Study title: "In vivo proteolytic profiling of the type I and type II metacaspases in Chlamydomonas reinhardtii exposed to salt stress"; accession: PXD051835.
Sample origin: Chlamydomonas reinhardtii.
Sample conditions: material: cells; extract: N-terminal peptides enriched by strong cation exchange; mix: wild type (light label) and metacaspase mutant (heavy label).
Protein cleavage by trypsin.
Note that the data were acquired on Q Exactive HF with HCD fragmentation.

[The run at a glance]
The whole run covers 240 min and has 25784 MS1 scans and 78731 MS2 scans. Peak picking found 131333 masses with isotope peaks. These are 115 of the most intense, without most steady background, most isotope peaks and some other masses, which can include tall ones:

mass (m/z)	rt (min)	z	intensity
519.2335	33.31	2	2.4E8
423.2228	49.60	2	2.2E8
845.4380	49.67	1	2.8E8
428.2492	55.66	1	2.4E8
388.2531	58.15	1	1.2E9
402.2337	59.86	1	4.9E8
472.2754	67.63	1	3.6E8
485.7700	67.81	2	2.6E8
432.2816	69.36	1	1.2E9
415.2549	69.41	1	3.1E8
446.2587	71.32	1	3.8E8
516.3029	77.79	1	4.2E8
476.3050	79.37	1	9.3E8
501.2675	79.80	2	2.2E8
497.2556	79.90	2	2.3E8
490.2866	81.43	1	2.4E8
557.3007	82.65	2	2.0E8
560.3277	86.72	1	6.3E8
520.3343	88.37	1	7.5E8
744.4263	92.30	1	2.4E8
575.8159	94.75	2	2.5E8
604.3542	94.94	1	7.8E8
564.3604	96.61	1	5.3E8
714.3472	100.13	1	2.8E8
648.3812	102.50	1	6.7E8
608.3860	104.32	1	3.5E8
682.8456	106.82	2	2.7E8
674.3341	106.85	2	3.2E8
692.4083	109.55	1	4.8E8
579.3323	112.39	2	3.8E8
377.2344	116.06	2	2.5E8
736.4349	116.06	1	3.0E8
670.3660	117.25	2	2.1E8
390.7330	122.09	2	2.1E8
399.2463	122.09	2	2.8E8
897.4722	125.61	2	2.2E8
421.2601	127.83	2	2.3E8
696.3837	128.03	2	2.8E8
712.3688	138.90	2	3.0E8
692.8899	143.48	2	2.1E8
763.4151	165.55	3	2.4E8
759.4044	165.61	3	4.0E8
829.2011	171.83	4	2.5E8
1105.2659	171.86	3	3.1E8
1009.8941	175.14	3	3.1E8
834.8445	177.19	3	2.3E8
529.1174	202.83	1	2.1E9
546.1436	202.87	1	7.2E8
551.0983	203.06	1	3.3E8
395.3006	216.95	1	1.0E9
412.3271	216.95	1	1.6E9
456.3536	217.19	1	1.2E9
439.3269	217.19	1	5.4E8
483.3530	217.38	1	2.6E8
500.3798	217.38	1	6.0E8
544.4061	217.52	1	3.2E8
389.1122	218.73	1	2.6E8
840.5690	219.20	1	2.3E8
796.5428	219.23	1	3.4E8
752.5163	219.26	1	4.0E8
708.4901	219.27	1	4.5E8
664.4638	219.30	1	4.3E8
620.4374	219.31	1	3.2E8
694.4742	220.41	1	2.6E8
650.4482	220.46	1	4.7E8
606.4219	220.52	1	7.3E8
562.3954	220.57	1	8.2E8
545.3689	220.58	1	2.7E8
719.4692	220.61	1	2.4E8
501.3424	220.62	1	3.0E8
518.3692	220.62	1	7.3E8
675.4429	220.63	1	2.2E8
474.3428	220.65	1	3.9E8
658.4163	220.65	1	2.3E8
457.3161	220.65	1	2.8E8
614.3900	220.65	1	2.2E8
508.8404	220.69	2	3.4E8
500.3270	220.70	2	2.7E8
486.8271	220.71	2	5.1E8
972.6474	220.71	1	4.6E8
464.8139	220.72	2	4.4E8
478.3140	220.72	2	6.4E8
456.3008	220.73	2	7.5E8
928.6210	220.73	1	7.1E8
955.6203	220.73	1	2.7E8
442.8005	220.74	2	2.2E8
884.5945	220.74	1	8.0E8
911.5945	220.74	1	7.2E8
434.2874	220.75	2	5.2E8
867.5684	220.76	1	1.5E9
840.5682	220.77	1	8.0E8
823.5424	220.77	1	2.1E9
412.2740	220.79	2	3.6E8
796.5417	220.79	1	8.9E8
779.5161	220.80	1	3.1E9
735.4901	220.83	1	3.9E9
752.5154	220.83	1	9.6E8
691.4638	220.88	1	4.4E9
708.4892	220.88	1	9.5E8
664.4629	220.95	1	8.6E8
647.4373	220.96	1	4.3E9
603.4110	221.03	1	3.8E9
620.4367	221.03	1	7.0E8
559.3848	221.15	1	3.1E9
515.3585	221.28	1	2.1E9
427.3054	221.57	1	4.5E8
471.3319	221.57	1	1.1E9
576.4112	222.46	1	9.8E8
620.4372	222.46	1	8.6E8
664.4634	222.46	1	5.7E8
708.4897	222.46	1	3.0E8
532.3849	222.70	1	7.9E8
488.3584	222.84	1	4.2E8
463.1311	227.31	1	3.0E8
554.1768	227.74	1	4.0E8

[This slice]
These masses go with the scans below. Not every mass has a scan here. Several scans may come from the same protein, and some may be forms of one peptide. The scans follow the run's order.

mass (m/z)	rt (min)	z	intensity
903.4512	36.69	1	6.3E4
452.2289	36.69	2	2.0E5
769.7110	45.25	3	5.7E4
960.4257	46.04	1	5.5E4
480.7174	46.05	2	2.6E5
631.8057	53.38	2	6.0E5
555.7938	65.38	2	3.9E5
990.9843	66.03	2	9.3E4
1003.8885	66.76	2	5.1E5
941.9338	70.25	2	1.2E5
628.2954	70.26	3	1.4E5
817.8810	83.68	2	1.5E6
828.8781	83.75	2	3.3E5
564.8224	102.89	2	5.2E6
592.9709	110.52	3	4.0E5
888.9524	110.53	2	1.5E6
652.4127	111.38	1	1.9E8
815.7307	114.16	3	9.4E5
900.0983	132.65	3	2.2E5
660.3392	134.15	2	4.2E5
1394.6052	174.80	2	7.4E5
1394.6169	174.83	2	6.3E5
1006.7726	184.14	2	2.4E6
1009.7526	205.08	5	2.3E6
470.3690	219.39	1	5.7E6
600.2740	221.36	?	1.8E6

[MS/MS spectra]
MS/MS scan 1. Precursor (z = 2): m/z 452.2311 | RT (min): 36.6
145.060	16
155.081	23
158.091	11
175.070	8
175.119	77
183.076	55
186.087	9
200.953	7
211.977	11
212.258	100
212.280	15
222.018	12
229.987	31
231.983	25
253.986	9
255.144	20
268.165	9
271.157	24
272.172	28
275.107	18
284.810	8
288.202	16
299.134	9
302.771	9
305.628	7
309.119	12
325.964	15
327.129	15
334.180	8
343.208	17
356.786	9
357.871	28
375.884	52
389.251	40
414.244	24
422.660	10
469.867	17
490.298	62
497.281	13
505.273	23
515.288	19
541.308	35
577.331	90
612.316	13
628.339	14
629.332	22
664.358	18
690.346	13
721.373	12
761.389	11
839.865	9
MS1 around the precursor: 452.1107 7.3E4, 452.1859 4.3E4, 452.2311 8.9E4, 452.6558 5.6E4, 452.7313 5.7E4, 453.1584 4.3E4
Possible identities: {"[Gln->pyro-Glu]-QAGSSTTLR": "confident, 99%"}
Protein: Poly A polymerase head domain-containing protein (CHLRE_17g726100v5, A0A2K3CQM2)
Fragment annotation: 155.081 a2; 158.091 y1-NH3; 175.119 y1; 183.076 b2; 288.202 y2; 299.134 a4; 309.119 b4-H2O; 327.129 b4; 389.251 y3; 490.298 y4; 577.331 y5; 664.358 y6; 721.373 y7

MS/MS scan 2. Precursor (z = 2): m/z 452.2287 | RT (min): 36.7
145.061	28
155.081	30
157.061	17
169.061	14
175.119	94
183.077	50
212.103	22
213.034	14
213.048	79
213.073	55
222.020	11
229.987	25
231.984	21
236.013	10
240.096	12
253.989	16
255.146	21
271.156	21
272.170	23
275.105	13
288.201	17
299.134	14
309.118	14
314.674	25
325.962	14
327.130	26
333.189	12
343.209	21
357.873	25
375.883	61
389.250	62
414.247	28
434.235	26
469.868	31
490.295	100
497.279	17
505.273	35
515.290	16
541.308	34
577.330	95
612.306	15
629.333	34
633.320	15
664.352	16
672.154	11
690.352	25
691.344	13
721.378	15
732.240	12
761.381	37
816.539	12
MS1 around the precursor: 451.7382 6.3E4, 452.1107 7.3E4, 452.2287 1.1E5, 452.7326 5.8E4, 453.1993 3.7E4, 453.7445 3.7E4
Same precursor as scan 1 and at about the same time. Shared peaks include scan 1's b4, y1, y2, y3, y4, y5, y6 and y7.
Possible identities: {"[Gln->pyro-Glu]-QAGSSTTLR": "confident, 99%"}
Protein: Poly A polymerase head domain-containing protein (CHLRE_17g726100v5, A0A2K3CQM2)
Fragment annotation: 155.081 a2; 175.119 y1; 183.077 b2; 212.103 a3; 240.096 b3; 288.201 y2; 299.134 a4; 309.118 b4-H2O; 327.130 b4; 389.250 y3; 490.295 y4; 577.330 y5; 664.352 y6; 721.378 y7

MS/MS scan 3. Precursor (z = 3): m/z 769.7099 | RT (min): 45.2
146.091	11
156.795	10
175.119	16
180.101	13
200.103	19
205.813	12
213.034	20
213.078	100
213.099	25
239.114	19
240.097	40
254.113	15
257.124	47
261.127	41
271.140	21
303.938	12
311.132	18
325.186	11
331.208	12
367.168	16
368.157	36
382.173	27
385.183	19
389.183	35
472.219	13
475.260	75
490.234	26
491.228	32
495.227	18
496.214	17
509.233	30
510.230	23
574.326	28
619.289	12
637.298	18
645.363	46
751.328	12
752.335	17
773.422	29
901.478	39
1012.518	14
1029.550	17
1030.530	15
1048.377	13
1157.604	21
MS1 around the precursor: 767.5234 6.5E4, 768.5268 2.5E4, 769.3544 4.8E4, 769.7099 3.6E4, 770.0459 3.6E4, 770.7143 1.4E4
Possible identities: {"[Gln->pyro-Glu]-QAAQQQQQQQQQQQAVGSGVR": "confident, 99%"}
Protein: TIR domain-containing protein (CHLRE_01g033000v5, A0A2K3E6V3)
Fragment annotation: 175.119 y1; 254.113 b3; 271.140 internal AAQ; 331.208 y3; 382.173 b4; 385.183 internal QQQ; 475.260 y5; 510.230 b5; 574.326 y6; 645.363 y7; 773.422 y8; 901.478 y9; 1012.518 y10-NH3; 1029.550 y10; 1157.604 y11

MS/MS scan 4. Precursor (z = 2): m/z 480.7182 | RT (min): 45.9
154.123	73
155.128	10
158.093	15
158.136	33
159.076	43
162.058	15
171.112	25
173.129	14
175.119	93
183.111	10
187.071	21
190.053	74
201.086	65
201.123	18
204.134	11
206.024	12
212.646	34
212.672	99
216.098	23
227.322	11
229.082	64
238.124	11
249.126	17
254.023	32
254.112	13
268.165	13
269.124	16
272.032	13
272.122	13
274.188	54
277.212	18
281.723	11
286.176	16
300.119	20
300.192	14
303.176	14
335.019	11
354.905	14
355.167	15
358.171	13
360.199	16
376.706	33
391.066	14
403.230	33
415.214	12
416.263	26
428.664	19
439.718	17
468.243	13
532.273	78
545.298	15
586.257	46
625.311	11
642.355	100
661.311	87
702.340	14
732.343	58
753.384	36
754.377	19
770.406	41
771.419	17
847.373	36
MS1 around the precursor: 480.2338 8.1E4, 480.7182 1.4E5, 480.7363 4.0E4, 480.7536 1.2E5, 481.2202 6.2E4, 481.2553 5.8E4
Possible identities: {"[Acetyl]-ADAEEEVR": "confident, 99%"}
Protein: RNA helicase (CHLRE_12g542450v5, A0A2K3D6S9)
Fragment annotation: 158.093 y1-NH3; 175.119 y1; 201.086 a2; 229.082 b2; 272.122 a3; 274.188 y2; 300.119 b3; 358.171 y6-NH3++; 403.230 y3; 532.273 y4; 661.311 y5; 732.343 y6; 847.373 y7

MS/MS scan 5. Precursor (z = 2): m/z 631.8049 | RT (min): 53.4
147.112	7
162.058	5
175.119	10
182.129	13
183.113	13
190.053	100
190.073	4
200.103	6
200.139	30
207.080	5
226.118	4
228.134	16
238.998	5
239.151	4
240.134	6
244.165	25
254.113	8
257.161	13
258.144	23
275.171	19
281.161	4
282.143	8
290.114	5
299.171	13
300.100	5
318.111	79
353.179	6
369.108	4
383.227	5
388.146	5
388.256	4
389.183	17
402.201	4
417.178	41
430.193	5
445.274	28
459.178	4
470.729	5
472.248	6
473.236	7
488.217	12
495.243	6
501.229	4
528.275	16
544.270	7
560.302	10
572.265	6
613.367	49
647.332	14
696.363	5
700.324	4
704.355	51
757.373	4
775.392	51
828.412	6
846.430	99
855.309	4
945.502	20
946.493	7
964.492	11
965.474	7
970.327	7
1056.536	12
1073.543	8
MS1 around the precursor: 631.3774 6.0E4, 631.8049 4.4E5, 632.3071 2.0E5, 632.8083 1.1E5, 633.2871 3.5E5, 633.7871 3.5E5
Possible identities: {"[Acetyl]-M[Oxidation]QVAAGSDGIQK": "confident, 99%"}
Protein: V-type proton ATPase subunit G (CHLRE_11g468550v5, A8JC42)
Fragment annotation: 147.112 y1; 162.058 a1; 190.053 b1; 200.103 internal AAG; 200.139 internal QV-CO; 228.134 internal QV; 254.113 b2-CH4SO; 257.161 y2-H2O; 258.144 y2-NH3; 275.171 y2; 290.114 a2; 299.171 internal QVA; 300.100 b2-H2O; 318.111 b2; 353.179 b3-CH4SO; 388.256 y3; 389.183 a3; 417.178 b3; 445.274 y4; 488.217 b4; 528.275 y11-H2O++; 560.302 y5; 647.332 y6; 704.355 y7; 775.392 y8; 828.412 y9-H2O; 846.430 y9; 945.502 y10; 1056.536 y11-NH3

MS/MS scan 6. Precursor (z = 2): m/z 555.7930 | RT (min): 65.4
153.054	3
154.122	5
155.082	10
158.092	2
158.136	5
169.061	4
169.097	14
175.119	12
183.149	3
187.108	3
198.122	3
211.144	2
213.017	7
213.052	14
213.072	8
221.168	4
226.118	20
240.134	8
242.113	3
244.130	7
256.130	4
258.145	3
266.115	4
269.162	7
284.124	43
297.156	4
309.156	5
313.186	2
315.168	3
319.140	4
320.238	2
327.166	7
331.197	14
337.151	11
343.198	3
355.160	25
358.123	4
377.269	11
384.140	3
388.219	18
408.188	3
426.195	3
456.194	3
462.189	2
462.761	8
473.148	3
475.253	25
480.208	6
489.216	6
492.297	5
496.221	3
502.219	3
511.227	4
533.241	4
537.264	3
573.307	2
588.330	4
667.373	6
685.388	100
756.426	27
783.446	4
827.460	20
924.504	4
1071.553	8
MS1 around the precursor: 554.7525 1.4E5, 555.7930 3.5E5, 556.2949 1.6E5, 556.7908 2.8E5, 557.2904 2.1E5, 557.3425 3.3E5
Possible identities: {"[Acetyl]-SGPAAPLSGPSK": "confident, 99%"}
Protein: Mitochondrial carrier protein (CHLRE_02g094250v5, A0A2K3E1H9)
Fragment annotation: 155.082 internal GP; 169.061 b2-H2O; 169.097 internal PA; 183.149 internal PL-CO; 211.144 internal PL; 226.118 internal GPA; 240.134 internal PAA; 242.113 internal SGP; 256.130 a3; 258.145 internal LSG; 266.115 b3-H2O; 284.124 b3; 297.156 internal GPAA; 313.186 y3-H2O; 327.166 a4; 331.197 y3; 337.151 b4-H2O; 343.198 y7++; 355.160 b4; 388.219 y4; 408.188 b5-H2O; 426.195 b5; 462.761 y10++; 475.253 y5; 588.330 y6; 667.373 y7-H2O; 685.388 y7; 756.426 y8; 827.460 y9; 924.504 y10

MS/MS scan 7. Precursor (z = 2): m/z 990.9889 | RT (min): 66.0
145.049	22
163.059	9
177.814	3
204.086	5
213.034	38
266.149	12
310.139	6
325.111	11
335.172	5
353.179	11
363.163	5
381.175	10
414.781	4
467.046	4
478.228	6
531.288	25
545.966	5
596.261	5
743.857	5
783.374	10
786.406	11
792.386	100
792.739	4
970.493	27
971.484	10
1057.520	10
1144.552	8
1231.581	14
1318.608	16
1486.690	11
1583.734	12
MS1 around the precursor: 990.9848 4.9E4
Possible identities: {"QPTAPPASSSSPSPSAPASTR": "fairly confident, 90%"}
Protein: Uncharacterized protein (CHLRE_08g368750v5, A0A2K3DH30)
Fragment annotation: 266.149 internal APP; 310.139 b3-NH3; 353.179 internal PPAS; 381.175 b4-NH3; 478.228 b5-NH3; 531.288 y5; 743.857 y16++; 783.374 y17-H2O++; 786.406 y8; 792.386 y17++; 970.493 y10; 1057.520 y11; 1144.552 y12; 1231.581 y13; 1318.608 y14; 1486.690 y16; 1583.734 y17

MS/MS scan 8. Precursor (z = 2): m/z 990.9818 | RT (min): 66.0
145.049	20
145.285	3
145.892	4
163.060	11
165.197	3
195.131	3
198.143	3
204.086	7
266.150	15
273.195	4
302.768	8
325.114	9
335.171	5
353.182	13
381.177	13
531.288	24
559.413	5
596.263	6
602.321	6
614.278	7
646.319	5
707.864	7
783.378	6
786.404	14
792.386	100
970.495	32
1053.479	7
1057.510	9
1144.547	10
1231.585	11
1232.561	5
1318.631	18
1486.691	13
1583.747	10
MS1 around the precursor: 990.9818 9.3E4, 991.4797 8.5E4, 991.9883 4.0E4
The same precursor as scan 7 and at about the same time. Recurring here: scan 7's y10, y11, y12, y13, y14, y16, y17 and y17++.
Possible identities: {"QPTAPPASSSSPSPSAPASTR": "confident, 99%"}
Protein: Uncharacterized protein (CHLRE_08g368750v5, A0A2K3DH30)
Fragment annotation: 266.150 internal APP; 353.182 internal PPAS; 381.177 b4-NH3; 531.288 y5; 602.321 y6; 646.319 b7-NH3; 783.378 y17-H2O++; 786.404 y8; 792.386 y17++; 970.495 y10; 1057.510 y11; 1144.547 y12; 1231.585 y13; 1318.631 y14; 1486.691 y16; 1583.747 y17

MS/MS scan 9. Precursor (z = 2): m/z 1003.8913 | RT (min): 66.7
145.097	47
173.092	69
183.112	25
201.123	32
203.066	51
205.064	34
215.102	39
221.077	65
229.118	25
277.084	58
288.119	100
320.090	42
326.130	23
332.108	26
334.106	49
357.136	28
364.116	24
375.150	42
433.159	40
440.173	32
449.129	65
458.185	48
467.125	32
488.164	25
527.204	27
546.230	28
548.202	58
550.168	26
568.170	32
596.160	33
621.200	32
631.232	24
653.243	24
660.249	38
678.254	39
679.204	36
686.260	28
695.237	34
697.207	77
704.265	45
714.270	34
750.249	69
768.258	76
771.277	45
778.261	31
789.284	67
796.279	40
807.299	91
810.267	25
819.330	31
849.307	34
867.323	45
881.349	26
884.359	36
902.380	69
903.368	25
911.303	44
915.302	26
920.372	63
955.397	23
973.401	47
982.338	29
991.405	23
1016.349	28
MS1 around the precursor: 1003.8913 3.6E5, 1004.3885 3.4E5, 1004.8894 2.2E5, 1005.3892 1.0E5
Possible identities: {"TADSTSDELATM[Oxidation]DGM[Oxidation]EVDS": "confident, 99%"}
Protein: Uncharacterized protein (CHLRE_03g182350v5, A0A2K3DXU2)
Fragment annotation: 145.097 a2; 173.092 b2; 201.123 internal EV-CO; 203.066 y2-H2O; 205.064 internal GM[Oxidation]; 215.102 internal VD; 221.077 y2; 229.118 internal EV; 277.084 internal M[Oxidation]E; 288.119 b3; 320.090 internal M[Oxidation]DG; 332.108 internal SDE; 334.106 internal GM[Oxidation]E; 357.136 b4-H2O; 364.116 internal TM[Oxidation]D; 375.150 b4; 449.129 internal DGM[Oxidation]E; 458.185 b5-H2O; 467.125 internal M[Oxidation]DGM[Oxidation]; 653.243 y6; 660.249 b7-H2O; 678.254 b7; 750.249 y7-H2O; 768.258 y7; 789.284 b8-H2O; 807.299 b8; 902.380 b9-H2O; 915.302 y8; 920.372 b9; 973.401 b10-H2O; 991.405 b10; 1016.349 y9

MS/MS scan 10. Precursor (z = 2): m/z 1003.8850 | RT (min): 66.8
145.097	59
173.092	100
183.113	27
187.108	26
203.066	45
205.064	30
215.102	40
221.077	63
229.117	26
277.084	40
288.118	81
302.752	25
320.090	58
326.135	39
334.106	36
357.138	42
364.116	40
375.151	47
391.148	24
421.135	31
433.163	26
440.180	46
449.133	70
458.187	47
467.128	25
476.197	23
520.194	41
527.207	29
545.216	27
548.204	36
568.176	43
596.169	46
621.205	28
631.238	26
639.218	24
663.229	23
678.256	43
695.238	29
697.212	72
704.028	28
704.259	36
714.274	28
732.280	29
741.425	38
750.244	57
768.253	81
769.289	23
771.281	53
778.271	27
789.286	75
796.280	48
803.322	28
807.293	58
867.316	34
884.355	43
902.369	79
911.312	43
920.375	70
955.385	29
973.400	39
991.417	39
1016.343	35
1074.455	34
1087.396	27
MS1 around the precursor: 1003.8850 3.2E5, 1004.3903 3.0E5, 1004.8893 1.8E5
The same precursor as scan 9 and at about the same time. Recurring here: scan 9's b3, b4, b7, b8, b9, b10, y2 and y9.
Possible identities: {"TADSTSDELATM[Oxidation]DGM[Oxidation]EVDS": "confident, 99%"}
Protein: Uncharacterized protein (CHLRE_03g182350v5, A0A2K3DXU2)
Fragment annotation: 145.097 a2; 173.092 b2; 203.066 y2-H2O; 221.077 y2; 288.118 b3; 320.090 internal M[Oxidation]DG; 334.106 internal GM[Oxidation]E; 357.138 b4-H2O; 364.116 internal TM[Oxidation]D; 375.151 b4; 391.148 internal DSTS; 421.135 internal TM[Oxidation]DG; 449.133 internal DGM[Oxidation]E; 458.187 b5-H2O; 467.128 internal M[Oxidation]DGM[Oxidation]; 476.197 b5; 545.216 b6-H2O; 678.256 b7; 789.286 b8-H2O; 807.293 b8; 902.369 b9-H2O; 920.375 b9; 973.400 b10-H2O; 991.417 b10; 1016.343 y9; 1074.455 b11-H2O; 1087.396 y10

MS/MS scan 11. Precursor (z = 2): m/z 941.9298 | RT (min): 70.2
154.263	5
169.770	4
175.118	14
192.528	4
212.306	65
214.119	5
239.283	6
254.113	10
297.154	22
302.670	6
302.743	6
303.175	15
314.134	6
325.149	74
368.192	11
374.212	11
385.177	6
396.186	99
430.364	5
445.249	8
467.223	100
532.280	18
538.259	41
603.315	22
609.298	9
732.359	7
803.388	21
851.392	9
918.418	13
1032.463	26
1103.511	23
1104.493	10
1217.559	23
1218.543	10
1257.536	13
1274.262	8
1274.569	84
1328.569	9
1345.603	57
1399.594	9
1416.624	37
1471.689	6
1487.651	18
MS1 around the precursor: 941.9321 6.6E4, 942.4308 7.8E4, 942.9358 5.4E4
Possible identities: {"[Gln->pyro-Glu]-QAAAAAAAGNANDAEASAAGAR": "confident, 99%"}
Protein: Uncharacterized protein (CHLRE_12g532650v5, A0A2K3D4Y1)
Fragment annotation: 175.118 y1; 214.119 internal AAA; 254.113 b3; 297.154 a4; 303.175 y3; 325.149 b4; 368.192 a5; 374.212 y4; 396.186 b5; 445.249 y5; 467.223 b6; 532.280 y6; 538.259 b7; 603.315 y7; 609.298 b8; 732.359 y8; 803.388 y9; 851.392 b11; 918.418 y10; 1032.463 y11; 1103.511 y12; 1217.559 y13; 1257.536 y14-NH3; 1274.569 y14; 1328.569 y15-NH3; 1345.603 y15; 1399.594 y16-NH3; 1416.624 y16

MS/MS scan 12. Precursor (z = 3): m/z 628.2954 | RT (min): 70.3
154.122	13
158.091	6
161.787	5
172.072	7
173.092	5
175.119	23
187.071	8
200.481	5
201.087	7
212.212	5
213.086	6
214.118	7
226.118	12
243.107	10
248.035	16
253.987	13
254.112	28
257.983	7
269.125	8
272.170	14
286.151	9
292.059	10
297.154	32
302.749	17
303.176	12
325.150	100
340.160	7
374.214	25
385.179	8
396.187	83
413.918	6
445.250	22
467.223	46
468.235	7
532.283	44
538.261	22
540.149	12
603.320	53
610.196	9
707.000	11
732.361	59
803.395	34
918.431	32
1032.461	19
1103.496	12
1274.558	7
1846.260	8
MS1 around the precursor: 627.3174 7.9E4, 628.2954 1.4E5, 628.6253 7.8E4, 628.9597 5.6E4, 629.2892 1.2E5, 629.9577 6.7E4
Same neutral mass as scan 11, in a different charge state and at about the same time. The peaks in common include that scan's y6, y7, y8, y9, y10, y11, y12 and y14.
Possible identities: {"[Gln->pyro-Glu]-QAAAAAAAGNANDAEASAAGAR": "confident, 99%"}
Protein: Uncharacterized protein (CHLRE_12g532650v5, A0A2K3D4Y1)
Fragment annotation: 158.091 y1-NH3; 172.072 internal GN; 173.092 internal AE-CO; 175.119 y1; 187.071 internal DA; 201.087 internal AE; 214.118 internal AAA; 226.118 a3; 243.107 internal AGN; 254.112 b3; 286.151 y3-NH3; 297.154 a4; 303.176 y3; 325.150 b4; 374.214 y4; 396.187 b5; 445.250 y5; 467.223 b6; 532.283 y6; 538.261 b7; 603.320 y7; 732.361 y8; 803.395 y9; 918.431 y10; 1032.461 y11; 1103.496 y12; 1274.558 y14

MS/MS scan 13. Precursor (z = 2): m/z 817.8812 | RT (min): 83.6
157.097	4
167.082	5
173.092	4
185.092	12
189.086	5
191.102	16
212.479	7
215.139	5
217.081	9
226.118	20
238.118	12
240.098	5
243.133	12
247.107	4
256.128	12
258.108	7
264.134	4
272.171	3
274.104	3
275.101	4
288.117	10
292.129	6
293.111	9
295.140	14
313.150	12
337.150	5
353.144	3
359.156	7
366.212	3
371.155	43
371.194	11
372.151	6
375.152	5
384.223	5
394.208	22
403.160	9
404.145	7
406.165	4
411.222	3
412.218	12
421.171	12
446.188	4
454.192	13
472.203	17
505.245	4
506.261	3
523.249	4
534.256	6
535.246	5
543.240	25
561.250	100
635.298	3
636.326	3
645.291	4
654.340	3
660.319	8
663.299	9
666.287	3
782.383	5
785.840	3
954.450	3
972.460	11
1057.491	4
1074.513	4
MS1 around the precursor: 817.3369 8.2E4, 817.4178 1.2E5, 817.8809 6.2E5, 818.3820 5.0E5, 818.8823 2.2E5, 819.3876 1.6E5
Possible identities: {"LEQYEPQSVPSADTA": "confident, 99%"}
Protein: Leucine zipper transcription factor-like protein 1 (182390m, D5LAZ0)
Fragment annotation: 157.097 internal PS-CO; 167.082 internal PS-H2O; 173.092 y2-H2O; 185.092 internal PS; 189.086 internal DT-CO; 191.102 y2; 215.139 a2; 217.081 internal DT; 226.118 internal PQ; 238.118 internal PSA-H2O; 240.098 internal EQ-H2O; 243.133 b2; 256.128 internal PSA; 258.108 internal EQ; 264.134 internal QY-CO; 274.104 internal SAD; 275.101 internal YE-H2O; 288.117 y3-H2O; 292.129 internal QY; 293.111 internal YE; 295.140 internal PQS-H2O; 313.150 internal PQS; 359.156 y4-H2O; 371.155 internal PSAD; 371.194 b3; 375.152 internal SADT; 403.160 internal EQY-H2O; 412.218 internal PQSV; 421.171 internal EQY; 446.188 y5-H2O; 472.203 internal PSADT; 506.261 a4; 534.256 b4; 543.240 y6-H2O; 561.250 y6; 635.298 a5; 645.291 b5-H2O; 660.319 y7; 663.299 b5; 954.450 y10-H2O; 972.460 y10; 1057.491 b9-NH3; 1074.513 b9

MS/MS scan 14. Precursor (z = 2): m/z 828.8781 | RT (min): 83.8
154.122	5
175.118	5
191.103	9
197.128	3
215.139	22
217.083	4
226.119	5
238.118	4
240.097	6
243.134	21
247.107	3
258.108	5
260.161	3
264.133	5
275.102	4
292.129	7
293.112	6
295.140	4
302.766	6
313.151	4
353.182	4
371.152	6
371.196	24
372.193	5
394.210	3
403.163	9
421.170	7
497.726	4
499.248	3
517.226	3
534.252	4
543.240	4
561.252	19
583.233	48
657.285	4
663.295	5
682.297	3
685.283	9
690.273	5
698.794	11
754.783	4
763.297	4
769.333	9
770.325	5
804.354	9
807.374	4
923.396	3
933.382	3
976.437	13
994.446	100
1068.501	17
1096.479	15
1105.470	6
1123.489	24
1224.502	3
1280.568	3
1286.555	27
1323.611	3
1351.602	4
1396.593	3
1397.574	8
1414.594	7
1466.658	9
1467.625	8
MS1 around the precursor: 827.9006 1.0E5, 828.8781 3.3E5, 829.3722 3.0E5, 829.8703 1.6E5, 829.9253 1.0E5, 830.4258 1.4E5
Possible identities: none found

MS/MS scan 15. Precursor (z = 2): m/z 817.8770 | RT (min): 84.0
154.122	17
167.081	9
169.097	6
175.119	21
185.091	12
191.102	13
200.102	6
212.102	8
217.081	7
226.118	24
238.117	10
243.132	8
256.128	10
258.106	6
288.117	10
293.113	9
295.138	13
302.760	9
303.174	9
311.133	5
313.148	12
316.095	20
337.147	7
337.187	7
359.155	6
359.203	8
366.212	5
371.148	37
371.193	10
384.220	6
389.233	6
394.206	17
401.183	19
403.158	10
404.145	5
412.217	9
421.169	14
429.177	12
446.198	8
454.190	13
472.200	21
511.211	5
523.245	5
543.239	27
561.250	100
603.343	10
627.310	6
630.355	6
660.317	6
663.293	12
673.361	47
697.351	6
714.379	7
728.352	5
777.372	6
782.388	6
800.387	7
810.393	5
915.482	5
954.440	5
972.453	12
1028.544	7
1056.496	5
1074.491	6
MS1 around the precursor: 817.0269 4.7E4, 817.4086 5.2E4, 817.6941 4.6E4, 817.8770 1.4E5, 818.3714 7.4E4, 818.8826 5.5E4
Same precursor as scan 13 and at about the same time. Recurring here: that scan's b2, b3, b5, b9, y2, y6, y7 and y10.
Possible identities: {"LEQYEPQSVPSADTA": "fairly confident, 90%"}
Protein: Leucine zipper transcription factor-like protein 1 (182390m, D5LAZ0)
Fragment annotation: 191.102 y2; 238.117 internal PSA-H2O; 243.132 b2; 256.128 internal PSA; 288.117 y3-H2O; 295.138 internal PQS-H2O; 313.148 internal PQS; 359.155 y4-H2O; 371.193 b3; 403.158 internal EQY-H2O; 412.217 internal PQSV; 421.169 internal EQY; 472.200 internal PSADT; 543.239 y6-H2O; 561.250 y6; 660.317 y7; 663.293 b5; 954.440 y10-H2O; 972.453 y10; 1056.496 b9-H2O; 1074.491 b9

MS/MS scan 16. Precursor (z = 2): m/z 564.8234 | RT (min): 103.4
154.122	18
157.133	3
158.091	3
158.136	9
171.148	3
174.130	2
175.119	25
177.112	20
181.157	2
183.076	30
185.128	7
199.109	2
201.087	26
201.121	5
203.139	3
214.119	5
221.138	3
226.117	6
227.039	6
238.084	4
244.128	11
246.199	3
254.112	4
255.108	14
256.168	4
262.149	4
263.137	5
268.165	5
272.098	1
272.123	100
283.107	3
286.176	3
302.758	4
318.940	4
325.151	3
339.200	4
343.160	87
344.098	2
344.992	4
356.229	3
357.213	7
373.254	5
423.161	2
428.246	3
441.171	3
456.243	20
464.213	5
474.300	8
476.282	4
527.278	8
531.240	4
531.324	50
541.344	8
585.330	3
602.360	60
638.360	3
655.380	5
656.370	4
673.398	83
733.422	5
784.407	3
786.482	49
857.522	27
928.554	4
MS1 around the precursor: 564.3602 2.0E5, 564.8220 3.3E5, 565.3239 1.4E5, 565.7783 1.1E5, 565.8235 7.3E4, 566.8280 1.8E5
Possible identities: {"EAAALEKAVAR": "fairly confident, 90%"}
Protein: Uncharacterized protein (CHLRE_16g667550v5, A0A2K3CUH3)
Fragment annotation: 157.133 internal AL-CO; 158.091 y1-NH3; 175.119 y1; 183.076 b2-H2O; 185.128 internal AL; 201.087 b2; 214.119 internal AAA; 244.128 a3; 254.112 b3-H2O; 272.123 b3; 325.151 b4-H2O; 343.160 b4; 428.246 a5; 456.243 b5; 655.380 y6-H2O; 656.370 y6-NH3; 673.398 y6; 786.482 y7; 857.522 y8; 928.554 y9

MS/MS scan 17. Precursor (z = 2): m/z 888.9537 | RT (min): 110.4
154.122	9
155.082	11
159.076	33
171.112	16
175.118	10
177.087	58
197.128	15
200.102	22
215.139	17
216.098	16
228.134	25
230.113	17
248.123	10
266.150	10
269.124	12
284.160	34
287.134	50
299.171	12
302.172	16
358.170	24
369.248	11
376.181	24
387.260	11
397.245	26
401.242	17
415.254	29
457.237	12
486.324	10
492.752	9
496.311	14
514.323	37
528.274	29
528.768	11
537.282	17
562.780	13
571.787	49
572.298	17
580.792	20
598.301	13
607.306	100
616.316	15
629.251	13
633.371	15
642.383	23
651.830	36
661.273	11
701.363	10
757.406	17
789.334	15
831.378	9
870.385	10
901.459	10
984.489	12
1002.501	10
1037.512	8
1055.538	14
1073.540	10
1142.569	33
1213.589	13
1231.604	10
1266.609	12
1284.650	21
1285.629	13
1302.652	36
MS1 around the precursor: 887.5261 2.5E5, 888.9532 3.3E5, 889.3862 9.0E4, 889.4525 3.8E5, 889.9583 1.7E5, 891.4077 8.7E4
Possible identities: {"LTSLVQDGSTASAAVAGASA": "confident, 99%"}
Protein: Inner membrane ALBINO3-like protein 1, chloroplastic (ALB3.1, Q8S339)
Fragment annotation: 159.076 y2-H2O; 171.112 internal AV; 177.087 y2; 197.128 b2-H2O; 200.102 internal AGA; 215.139 b2; 216.098 internal GAS; 228.134 internal VQ; 230.113 y3-H2O; 248.123 y3; 284.160 b3-H2O; 287.134 y4-H2O; 299.171 internal AVAG; 302.172 b3; 358.170 y5-H2O; 376.181 y5; 387.260 a4; 397.245 b4-H2O; 415.254 b4; 457.237 y6-H2O; 486.324 a5; 496.311 b5-H2O; 514.323 b5; 528.274 y7-H2O; 642.383 b6; 757.406 b7; 901.459 b9; 984.489 b10-H2O; 1002.501 b10; 1055.538 b11-H2O; 1073.540 b11; 1142.569 b12-H2O; 1213.589 b13-H2O; 1231.604 b13; 1284.650 b14-H2O; 1285.629 b14-NH3; 1302.652 b14

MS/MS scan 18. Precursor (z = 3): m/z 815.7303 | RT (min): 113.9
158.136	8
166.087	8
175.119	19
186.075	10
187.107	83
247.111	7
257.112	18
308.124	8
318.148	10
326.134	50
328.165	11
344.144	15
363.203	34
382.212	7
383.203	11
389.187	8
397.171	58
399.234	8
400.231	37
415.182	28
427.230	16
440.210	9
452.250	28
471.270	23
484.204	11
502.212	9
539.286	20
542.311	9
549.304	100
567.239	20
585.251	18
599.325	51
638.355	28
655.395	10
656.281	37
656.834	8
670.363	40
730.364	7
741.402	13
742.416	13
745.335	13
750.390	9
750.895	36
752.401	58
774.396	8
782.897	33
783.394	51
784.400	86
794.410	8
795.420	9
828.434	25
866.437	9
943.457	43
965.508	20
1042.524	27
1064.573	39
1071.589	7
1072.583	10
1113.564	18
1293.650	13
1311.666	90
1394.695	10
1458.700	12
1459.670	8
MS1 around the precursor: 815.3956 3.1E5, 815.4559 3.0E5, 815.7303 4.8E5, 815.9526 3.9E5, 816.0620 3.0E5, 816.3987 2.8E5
Possible identities: {"ADASASTAAAAVM[Oxidation]PTAVDSAAGAAPQR": "confident, 99%"}
Protein: Inner membrane ALBINO3-like protein 1, chloroplastic (ALB3.1, Q8S339)
Fragment annotation: 175.119 y1; 318.148 internal AVM[Oxidation]; 383.203 y3-NH3; 389.187 internal AAVM[Oxidation]; 400.231 y3; 471.270 y4; 542.311 y5; 599.325 y6; 670.363 y7; 741.402 y8; 828.434 y9; 943.457 y10; 1042.524 y11; 1113.564 y12; 1293.650 y14-H2O; 1311.666 y14; 1394.695 y15-CH4SO; 1458.700 y15

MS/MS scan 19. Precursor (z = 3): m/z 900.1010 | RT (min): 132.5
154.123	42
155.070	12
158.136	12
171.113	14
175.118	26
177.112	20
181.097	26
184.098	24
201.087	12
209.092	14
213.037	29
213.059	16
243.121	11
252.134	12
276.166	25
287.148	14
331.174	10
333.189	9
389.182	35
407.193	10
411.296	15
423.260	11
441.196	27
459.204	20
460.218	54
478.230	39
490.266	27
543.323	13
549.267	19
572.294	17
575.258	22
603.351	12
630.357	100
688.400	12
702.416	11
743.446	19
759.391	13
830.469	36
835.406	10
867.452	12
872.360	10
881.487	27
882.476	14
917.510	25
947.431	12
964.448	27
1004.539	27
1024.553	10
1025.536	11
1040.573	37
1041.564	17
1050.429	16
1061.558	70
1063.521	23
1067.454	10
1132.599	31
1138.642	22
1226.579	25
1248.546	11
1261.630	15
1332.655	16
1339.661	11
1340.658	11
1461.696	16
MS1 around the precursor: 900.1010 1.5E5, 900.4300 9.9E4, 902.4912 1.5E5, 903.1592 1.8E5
Possible identities: {"QPPTAAEDQEAVEAEAGSSSLPSLASR": "confident, 98%"}
Protein: Uncharacterized protein (CHLRE_06g285850v5, A0A2K3DPZ3)
Fragment annotation: 175.118 y1; 209.092 b2-NH3; 333.189 y3; 407.193 b4-NH3; 478.230 b5-NH3; 549.267 b6-NH3; 630.357 y6; 743.446 y7; 830.469 y8; 917.510 y9; 1004.539 y10; 1050.429 b10-NH3; 1061.558 y11; 1067.454 b10; 1132.599 y12; 1261.630 y13; 1332.655 y14; 1461.696 y15

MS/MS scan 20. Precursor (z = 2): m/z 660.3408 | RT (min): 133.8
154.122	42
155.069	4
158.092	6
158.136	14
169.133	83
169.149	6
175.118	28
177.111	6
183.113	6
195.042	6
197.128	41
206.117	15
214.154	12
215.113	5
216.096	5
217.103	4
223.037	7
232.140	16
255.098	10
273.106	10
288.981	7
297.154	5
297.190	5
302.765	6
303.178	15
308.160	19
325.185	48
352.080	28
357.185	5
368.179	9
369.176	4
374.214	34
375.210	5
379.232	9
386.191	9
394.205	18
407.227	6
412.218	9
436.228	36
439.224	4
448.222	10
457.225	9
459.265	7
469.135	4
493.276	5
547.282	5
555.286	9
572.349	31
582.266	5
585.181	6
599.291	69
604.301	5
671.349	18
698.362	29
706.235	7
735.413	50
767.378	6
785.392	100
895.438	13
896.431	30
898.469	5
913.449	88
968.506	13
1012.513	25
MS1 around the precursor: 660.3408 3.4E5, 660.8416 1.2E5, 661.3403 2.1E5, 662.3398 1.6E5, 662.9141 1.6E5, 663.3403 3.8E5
Possible identities: {"[Gln->pyro-Glu]-QVPVQSVYGFGR": "confident, 99%"}
Protein: PDZ domain-containing protein (CHLRE_12g498500v5, A0A2K3D3G2)
Fragment annotation: 158.092 y1-NH3; 169.133 internal VP-CO; 175.118 y1; 183.113 a2; 197.128 internal VP; 215.113 y2-NH3; 216.096 internal QS; 232.140 y2; 308.160 b3; 325.185 internal PVQ; 379.232 a4; 407.227 b4; 412.218 internal PVQS; 436.228 y4; 448.222 y8-H2O++; 457.225 y8++; 555.286 y10++; 582.266 y5-NH3; 599.291 y5; 604.301 b6-H2O; 698.362 y6; 767.378 y7-H2O; 785.392 y7; 895.438 y8-H2O; 896.431 y8-NH3; 913.449 y8; 1012.513 y9

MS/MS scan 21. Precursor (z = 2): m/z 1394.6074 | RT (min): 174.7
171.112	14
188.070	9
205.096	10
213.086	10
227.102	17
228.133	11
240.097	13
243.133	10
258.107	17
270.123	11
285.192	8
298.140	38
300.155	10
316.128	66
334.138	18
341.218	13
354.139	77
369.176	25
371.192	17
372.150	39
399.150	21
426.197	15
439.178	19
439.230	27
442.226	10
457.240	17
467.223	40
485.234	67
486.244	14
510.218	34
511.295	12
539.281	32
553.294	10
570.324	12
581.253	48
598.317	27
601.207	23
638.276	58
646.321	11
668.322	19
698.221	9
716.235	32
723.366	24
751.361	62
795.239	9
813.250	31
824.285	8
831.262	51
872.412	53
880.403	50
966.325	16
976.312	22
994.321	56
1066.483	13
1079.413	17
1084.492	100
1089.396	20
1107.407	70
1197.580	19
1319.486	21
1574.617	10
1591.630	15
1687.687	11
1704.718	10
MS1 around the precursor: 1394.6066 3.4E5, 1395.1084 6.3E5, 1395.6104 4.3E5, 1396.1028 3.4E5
Possible identities: {"EQNLIPADDSDDDYIPDPEAAGIEW": "fairly confident, 90%"}
Protein: Uncharacterized protein (CHLRE_05g233050v5, A8JG73)
Fragment annotation: 205.096 y1; 240.097 b2-H2O; 258.107 b2; 298.140 internal PEA; 300.155 internal GIE; 316.128 y2-H2O; 334.138 y2; 341.218 internal NLI; 354.139 b3-H2O; 369.176 internal PEAA; 371.192 internal AGIE; 372.150 b3; 399.150 internal PADD; 426.197 internal PEAAG; 439.178 internal PDPE; 457.240 a4; 467.223 b4-H2O; 485.234 b4; 510.218 internal PDPEA; 539.281 internal PEAAGI; 570.324 a5; 581.253 internal PDPEAA; 598.317 b5; 601.207 internal PADDSD; 646.321 y6; 872.412 y8; 1084.492 y10; 1197.580 y11; 1574.617 b14-NH3; 1591.630 b14; 1687.687 b15-NH3; 1704.718 b15

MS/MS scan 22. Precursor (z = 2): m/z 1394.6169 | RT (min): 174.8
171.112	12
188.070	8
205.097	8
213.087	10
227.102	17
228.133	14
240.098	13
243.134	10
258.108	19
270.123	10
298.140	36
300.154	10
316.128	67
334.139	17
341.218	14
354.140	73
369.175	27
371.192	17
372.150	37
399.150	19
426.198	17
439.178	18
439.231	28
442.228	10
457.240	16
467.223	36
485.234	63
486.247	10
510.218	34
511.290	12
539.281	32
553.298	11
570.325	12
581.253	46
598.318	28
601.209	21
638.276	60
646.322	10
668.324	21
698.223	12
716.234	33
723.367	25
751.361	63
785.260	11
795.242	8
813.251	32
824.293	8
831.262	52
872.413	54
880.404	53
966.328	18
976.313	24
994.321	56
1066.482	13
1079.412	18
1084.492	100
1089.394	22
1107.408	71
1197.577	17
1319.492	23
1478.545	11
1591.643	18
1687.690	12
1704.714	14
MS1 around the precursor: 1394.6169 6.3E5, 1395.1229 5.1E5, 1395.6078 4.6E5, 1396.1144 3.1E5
Same precursor as scan 21 and at about the same time. The peaks in common include scan 21's b14, b15, y1, y2, y6, y8, y10 and y11.
Possible identities: {"EQNLIPADDSDDDYIPDPEAAGIEW": "fairly confident, 90%"}
Protein: Uncharacterized protein (CHLRE_05g233050v5, A8JG73)
Fragment annotation: 205.097 y1; 240.098 b2-H2O; 258.108 b2; 298.140 internal PEA; 300.154 internal GIE; 316.128 y2-H2O; 334.139 y2; 341.218 internal NLI; 354.140 b3-H2O; 369.175 internal PEAA; 371.192 internal AGIE; 372.150 b3; 399.150 internal PADD; 426.198 internal PEAAG; 439.178 internal PDPE; 457.240 a4; 467.223 b4-H2O; 485.234 b4; 510.218 internal PDPEA; 539.281 internal PEAAGI; 570.325 a5; 581.253 internal PDPEAA; 598.318 b5; 601.209 internal PADDSD; 646.322 y6; 872.413 y8; 1084.492 y10; 1197.577 y11; 1591.643 b14; 1687.690 b15-NH3; 1704.714 b15

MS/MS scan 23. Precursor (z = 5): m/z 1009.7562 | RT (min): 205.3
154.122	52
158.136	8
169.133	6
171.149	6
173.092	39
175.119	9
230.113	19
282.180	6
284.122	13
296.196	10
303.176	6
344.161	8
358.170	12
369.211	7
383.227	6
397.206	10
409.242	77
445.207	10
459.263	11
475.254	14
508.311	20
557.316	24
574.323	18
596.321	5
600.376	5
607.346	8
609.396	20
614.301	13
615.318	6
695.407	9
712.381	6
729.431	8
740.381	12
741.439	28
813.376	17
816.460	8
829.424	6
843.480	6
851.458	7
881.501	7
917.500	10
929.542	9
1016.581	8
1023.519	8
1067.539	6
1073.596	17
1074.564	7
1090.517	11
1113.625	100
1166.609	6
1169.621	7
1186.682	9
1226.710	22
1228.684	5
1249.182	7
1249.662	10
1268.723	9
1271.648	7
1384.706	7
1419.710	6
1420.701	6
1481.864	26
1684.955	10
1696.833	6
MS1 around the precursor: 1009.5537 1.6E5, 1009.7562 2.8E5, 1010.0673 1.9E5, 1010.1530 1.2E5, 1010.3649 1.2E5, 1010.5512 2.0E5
Possible identities: unassigned

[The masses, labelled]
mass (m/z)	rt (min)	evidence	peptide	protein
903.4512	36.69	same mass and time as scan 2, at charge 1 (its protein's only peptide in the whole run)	[Gln->pyro-Glu]-QAGSSTTLR	Poly A polymerase head domain-containing protein (A0A2K3CQM2) (rests on one peptide)
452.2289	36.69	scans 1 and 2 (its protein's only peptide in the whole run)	[Gln->pyro-Glu]-QAGSSTTLR	Poly A polymerase head domain-containing protein (A0A2K3CQM2) (rests on one peptide)
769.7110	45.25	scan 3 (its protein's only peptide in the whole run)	[Gln->pyro-Glu]-QAAQQQQQQQQQQQAVGSGVR	TIR domain-containing protein (A0A2K3E6V3) (rests on one peptide)
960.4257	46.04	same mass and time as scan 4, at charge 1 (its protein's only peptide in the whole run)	[Acetyl]-ADAEEEVR	RNA helicase (A0A2K3D6S9) (rests on one peptide)
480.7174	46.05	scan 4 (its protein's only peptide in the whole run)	[Acetyl]-ADAEEEVR	RNA helicase (A0A2K3D6S9) (rests on one peptide)
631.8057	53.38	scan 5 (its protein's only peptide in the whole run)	[Acetyl]-M[Oxidation]QVAAGSDGIQK	V-type proton ATPase subunit G (A8JC42) (rests on one peptide)
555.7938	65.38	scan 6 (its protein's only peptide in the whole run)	[Acetyl]-SGPAAPLSGPSK	Mitochondrial carrier protein (A0A2K3E1H9) (rests on one peptide)
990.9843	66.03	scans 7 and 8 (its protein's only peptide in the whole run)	QPTAPPASSSSPSPSAPASTR	Uncharacterized protein (A0A2K3DH30) (rests on one peptide)
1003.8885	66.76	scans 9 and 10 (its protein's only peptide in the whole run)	TADSTSDELATM[Oxidation]DGM[Oxidation]EVDS	Uncharacterized protein (A0A2K3DXU2) (rests on one peptide)
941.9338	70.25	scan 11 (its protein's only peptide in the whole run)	[Gln->pyro-Glu]-QAAAAAAAGNANDAEASAAGAR	Uncharacterized protein (A0A2K3D4Y1) (rests on one peptide)
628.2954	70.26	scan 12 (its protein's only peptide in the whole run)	[Gln->pyro-Glu]-QAAAAAAAGNANDAEASAAGAR	Uncharacterized protein (A0A2K3D4Y1) (rests on one peptide)
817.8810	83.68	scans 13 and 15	LEQYEPQSVPSADTA	Leucine zipper transcription factor-like protein 1 (D5LAZ0)
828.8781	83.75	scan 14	unassigned	-
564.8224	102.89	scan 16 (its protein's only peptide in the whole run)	EAAALEKAVAR	Uncharacterized protein (A0A2K3CUH3) (rests on one peptide)
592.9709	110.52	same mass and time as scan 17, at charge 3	LTSLVQDGSTASAAVAGASA	ALB3.1
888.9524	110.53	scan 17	LTSLVQDGSTASAAVAGASA	ALB3.1
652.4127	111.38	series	probably an ethoxylated polymer, one of a series 44.026 Da apart in neutral mass	-
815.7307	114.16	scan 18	ADASASTAAAAVM[Oxidation]PTAVDSAAGAAPQR	ALB3.1
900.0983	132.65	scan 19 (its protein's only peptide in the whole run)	QPPTAAEDQEAVEAEAGSSSLPSLASR	Uncharacterized protein (A0A2K3DPZ3) (rests on one peptide)
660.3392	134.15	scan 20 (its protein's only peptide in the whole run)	[Gln->pyro-Glu]-QVPVQSVYGFGR	PDZ domain-containing protein (A0A2K3D3G2) (rests on one peptide)
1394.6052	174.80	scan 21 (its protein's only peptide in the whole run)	EQNLIPADDSDDDYIPDPEAAGIEW	Uncharacterized protein (A8JG73) (rests on one peptide)
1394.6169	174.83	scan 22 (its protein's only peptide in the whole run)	EQNLIPADDSDDDYIPDPEAAGIEW	Uncharacterized protein (A8JG73) (rests on one peptide)
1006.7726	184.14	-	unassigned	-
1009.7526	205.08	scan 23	unassigned	-
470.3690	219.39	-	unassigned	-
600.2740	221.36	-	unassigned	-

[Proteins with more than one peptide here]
- Scans 17 and 18: 2 peptides of Inner membrane ALBINO3-like protein 1, chloroplastic (ALB3.1, Q8S339). These scans cover residues 83-109 and 476-495 of its 495 residues.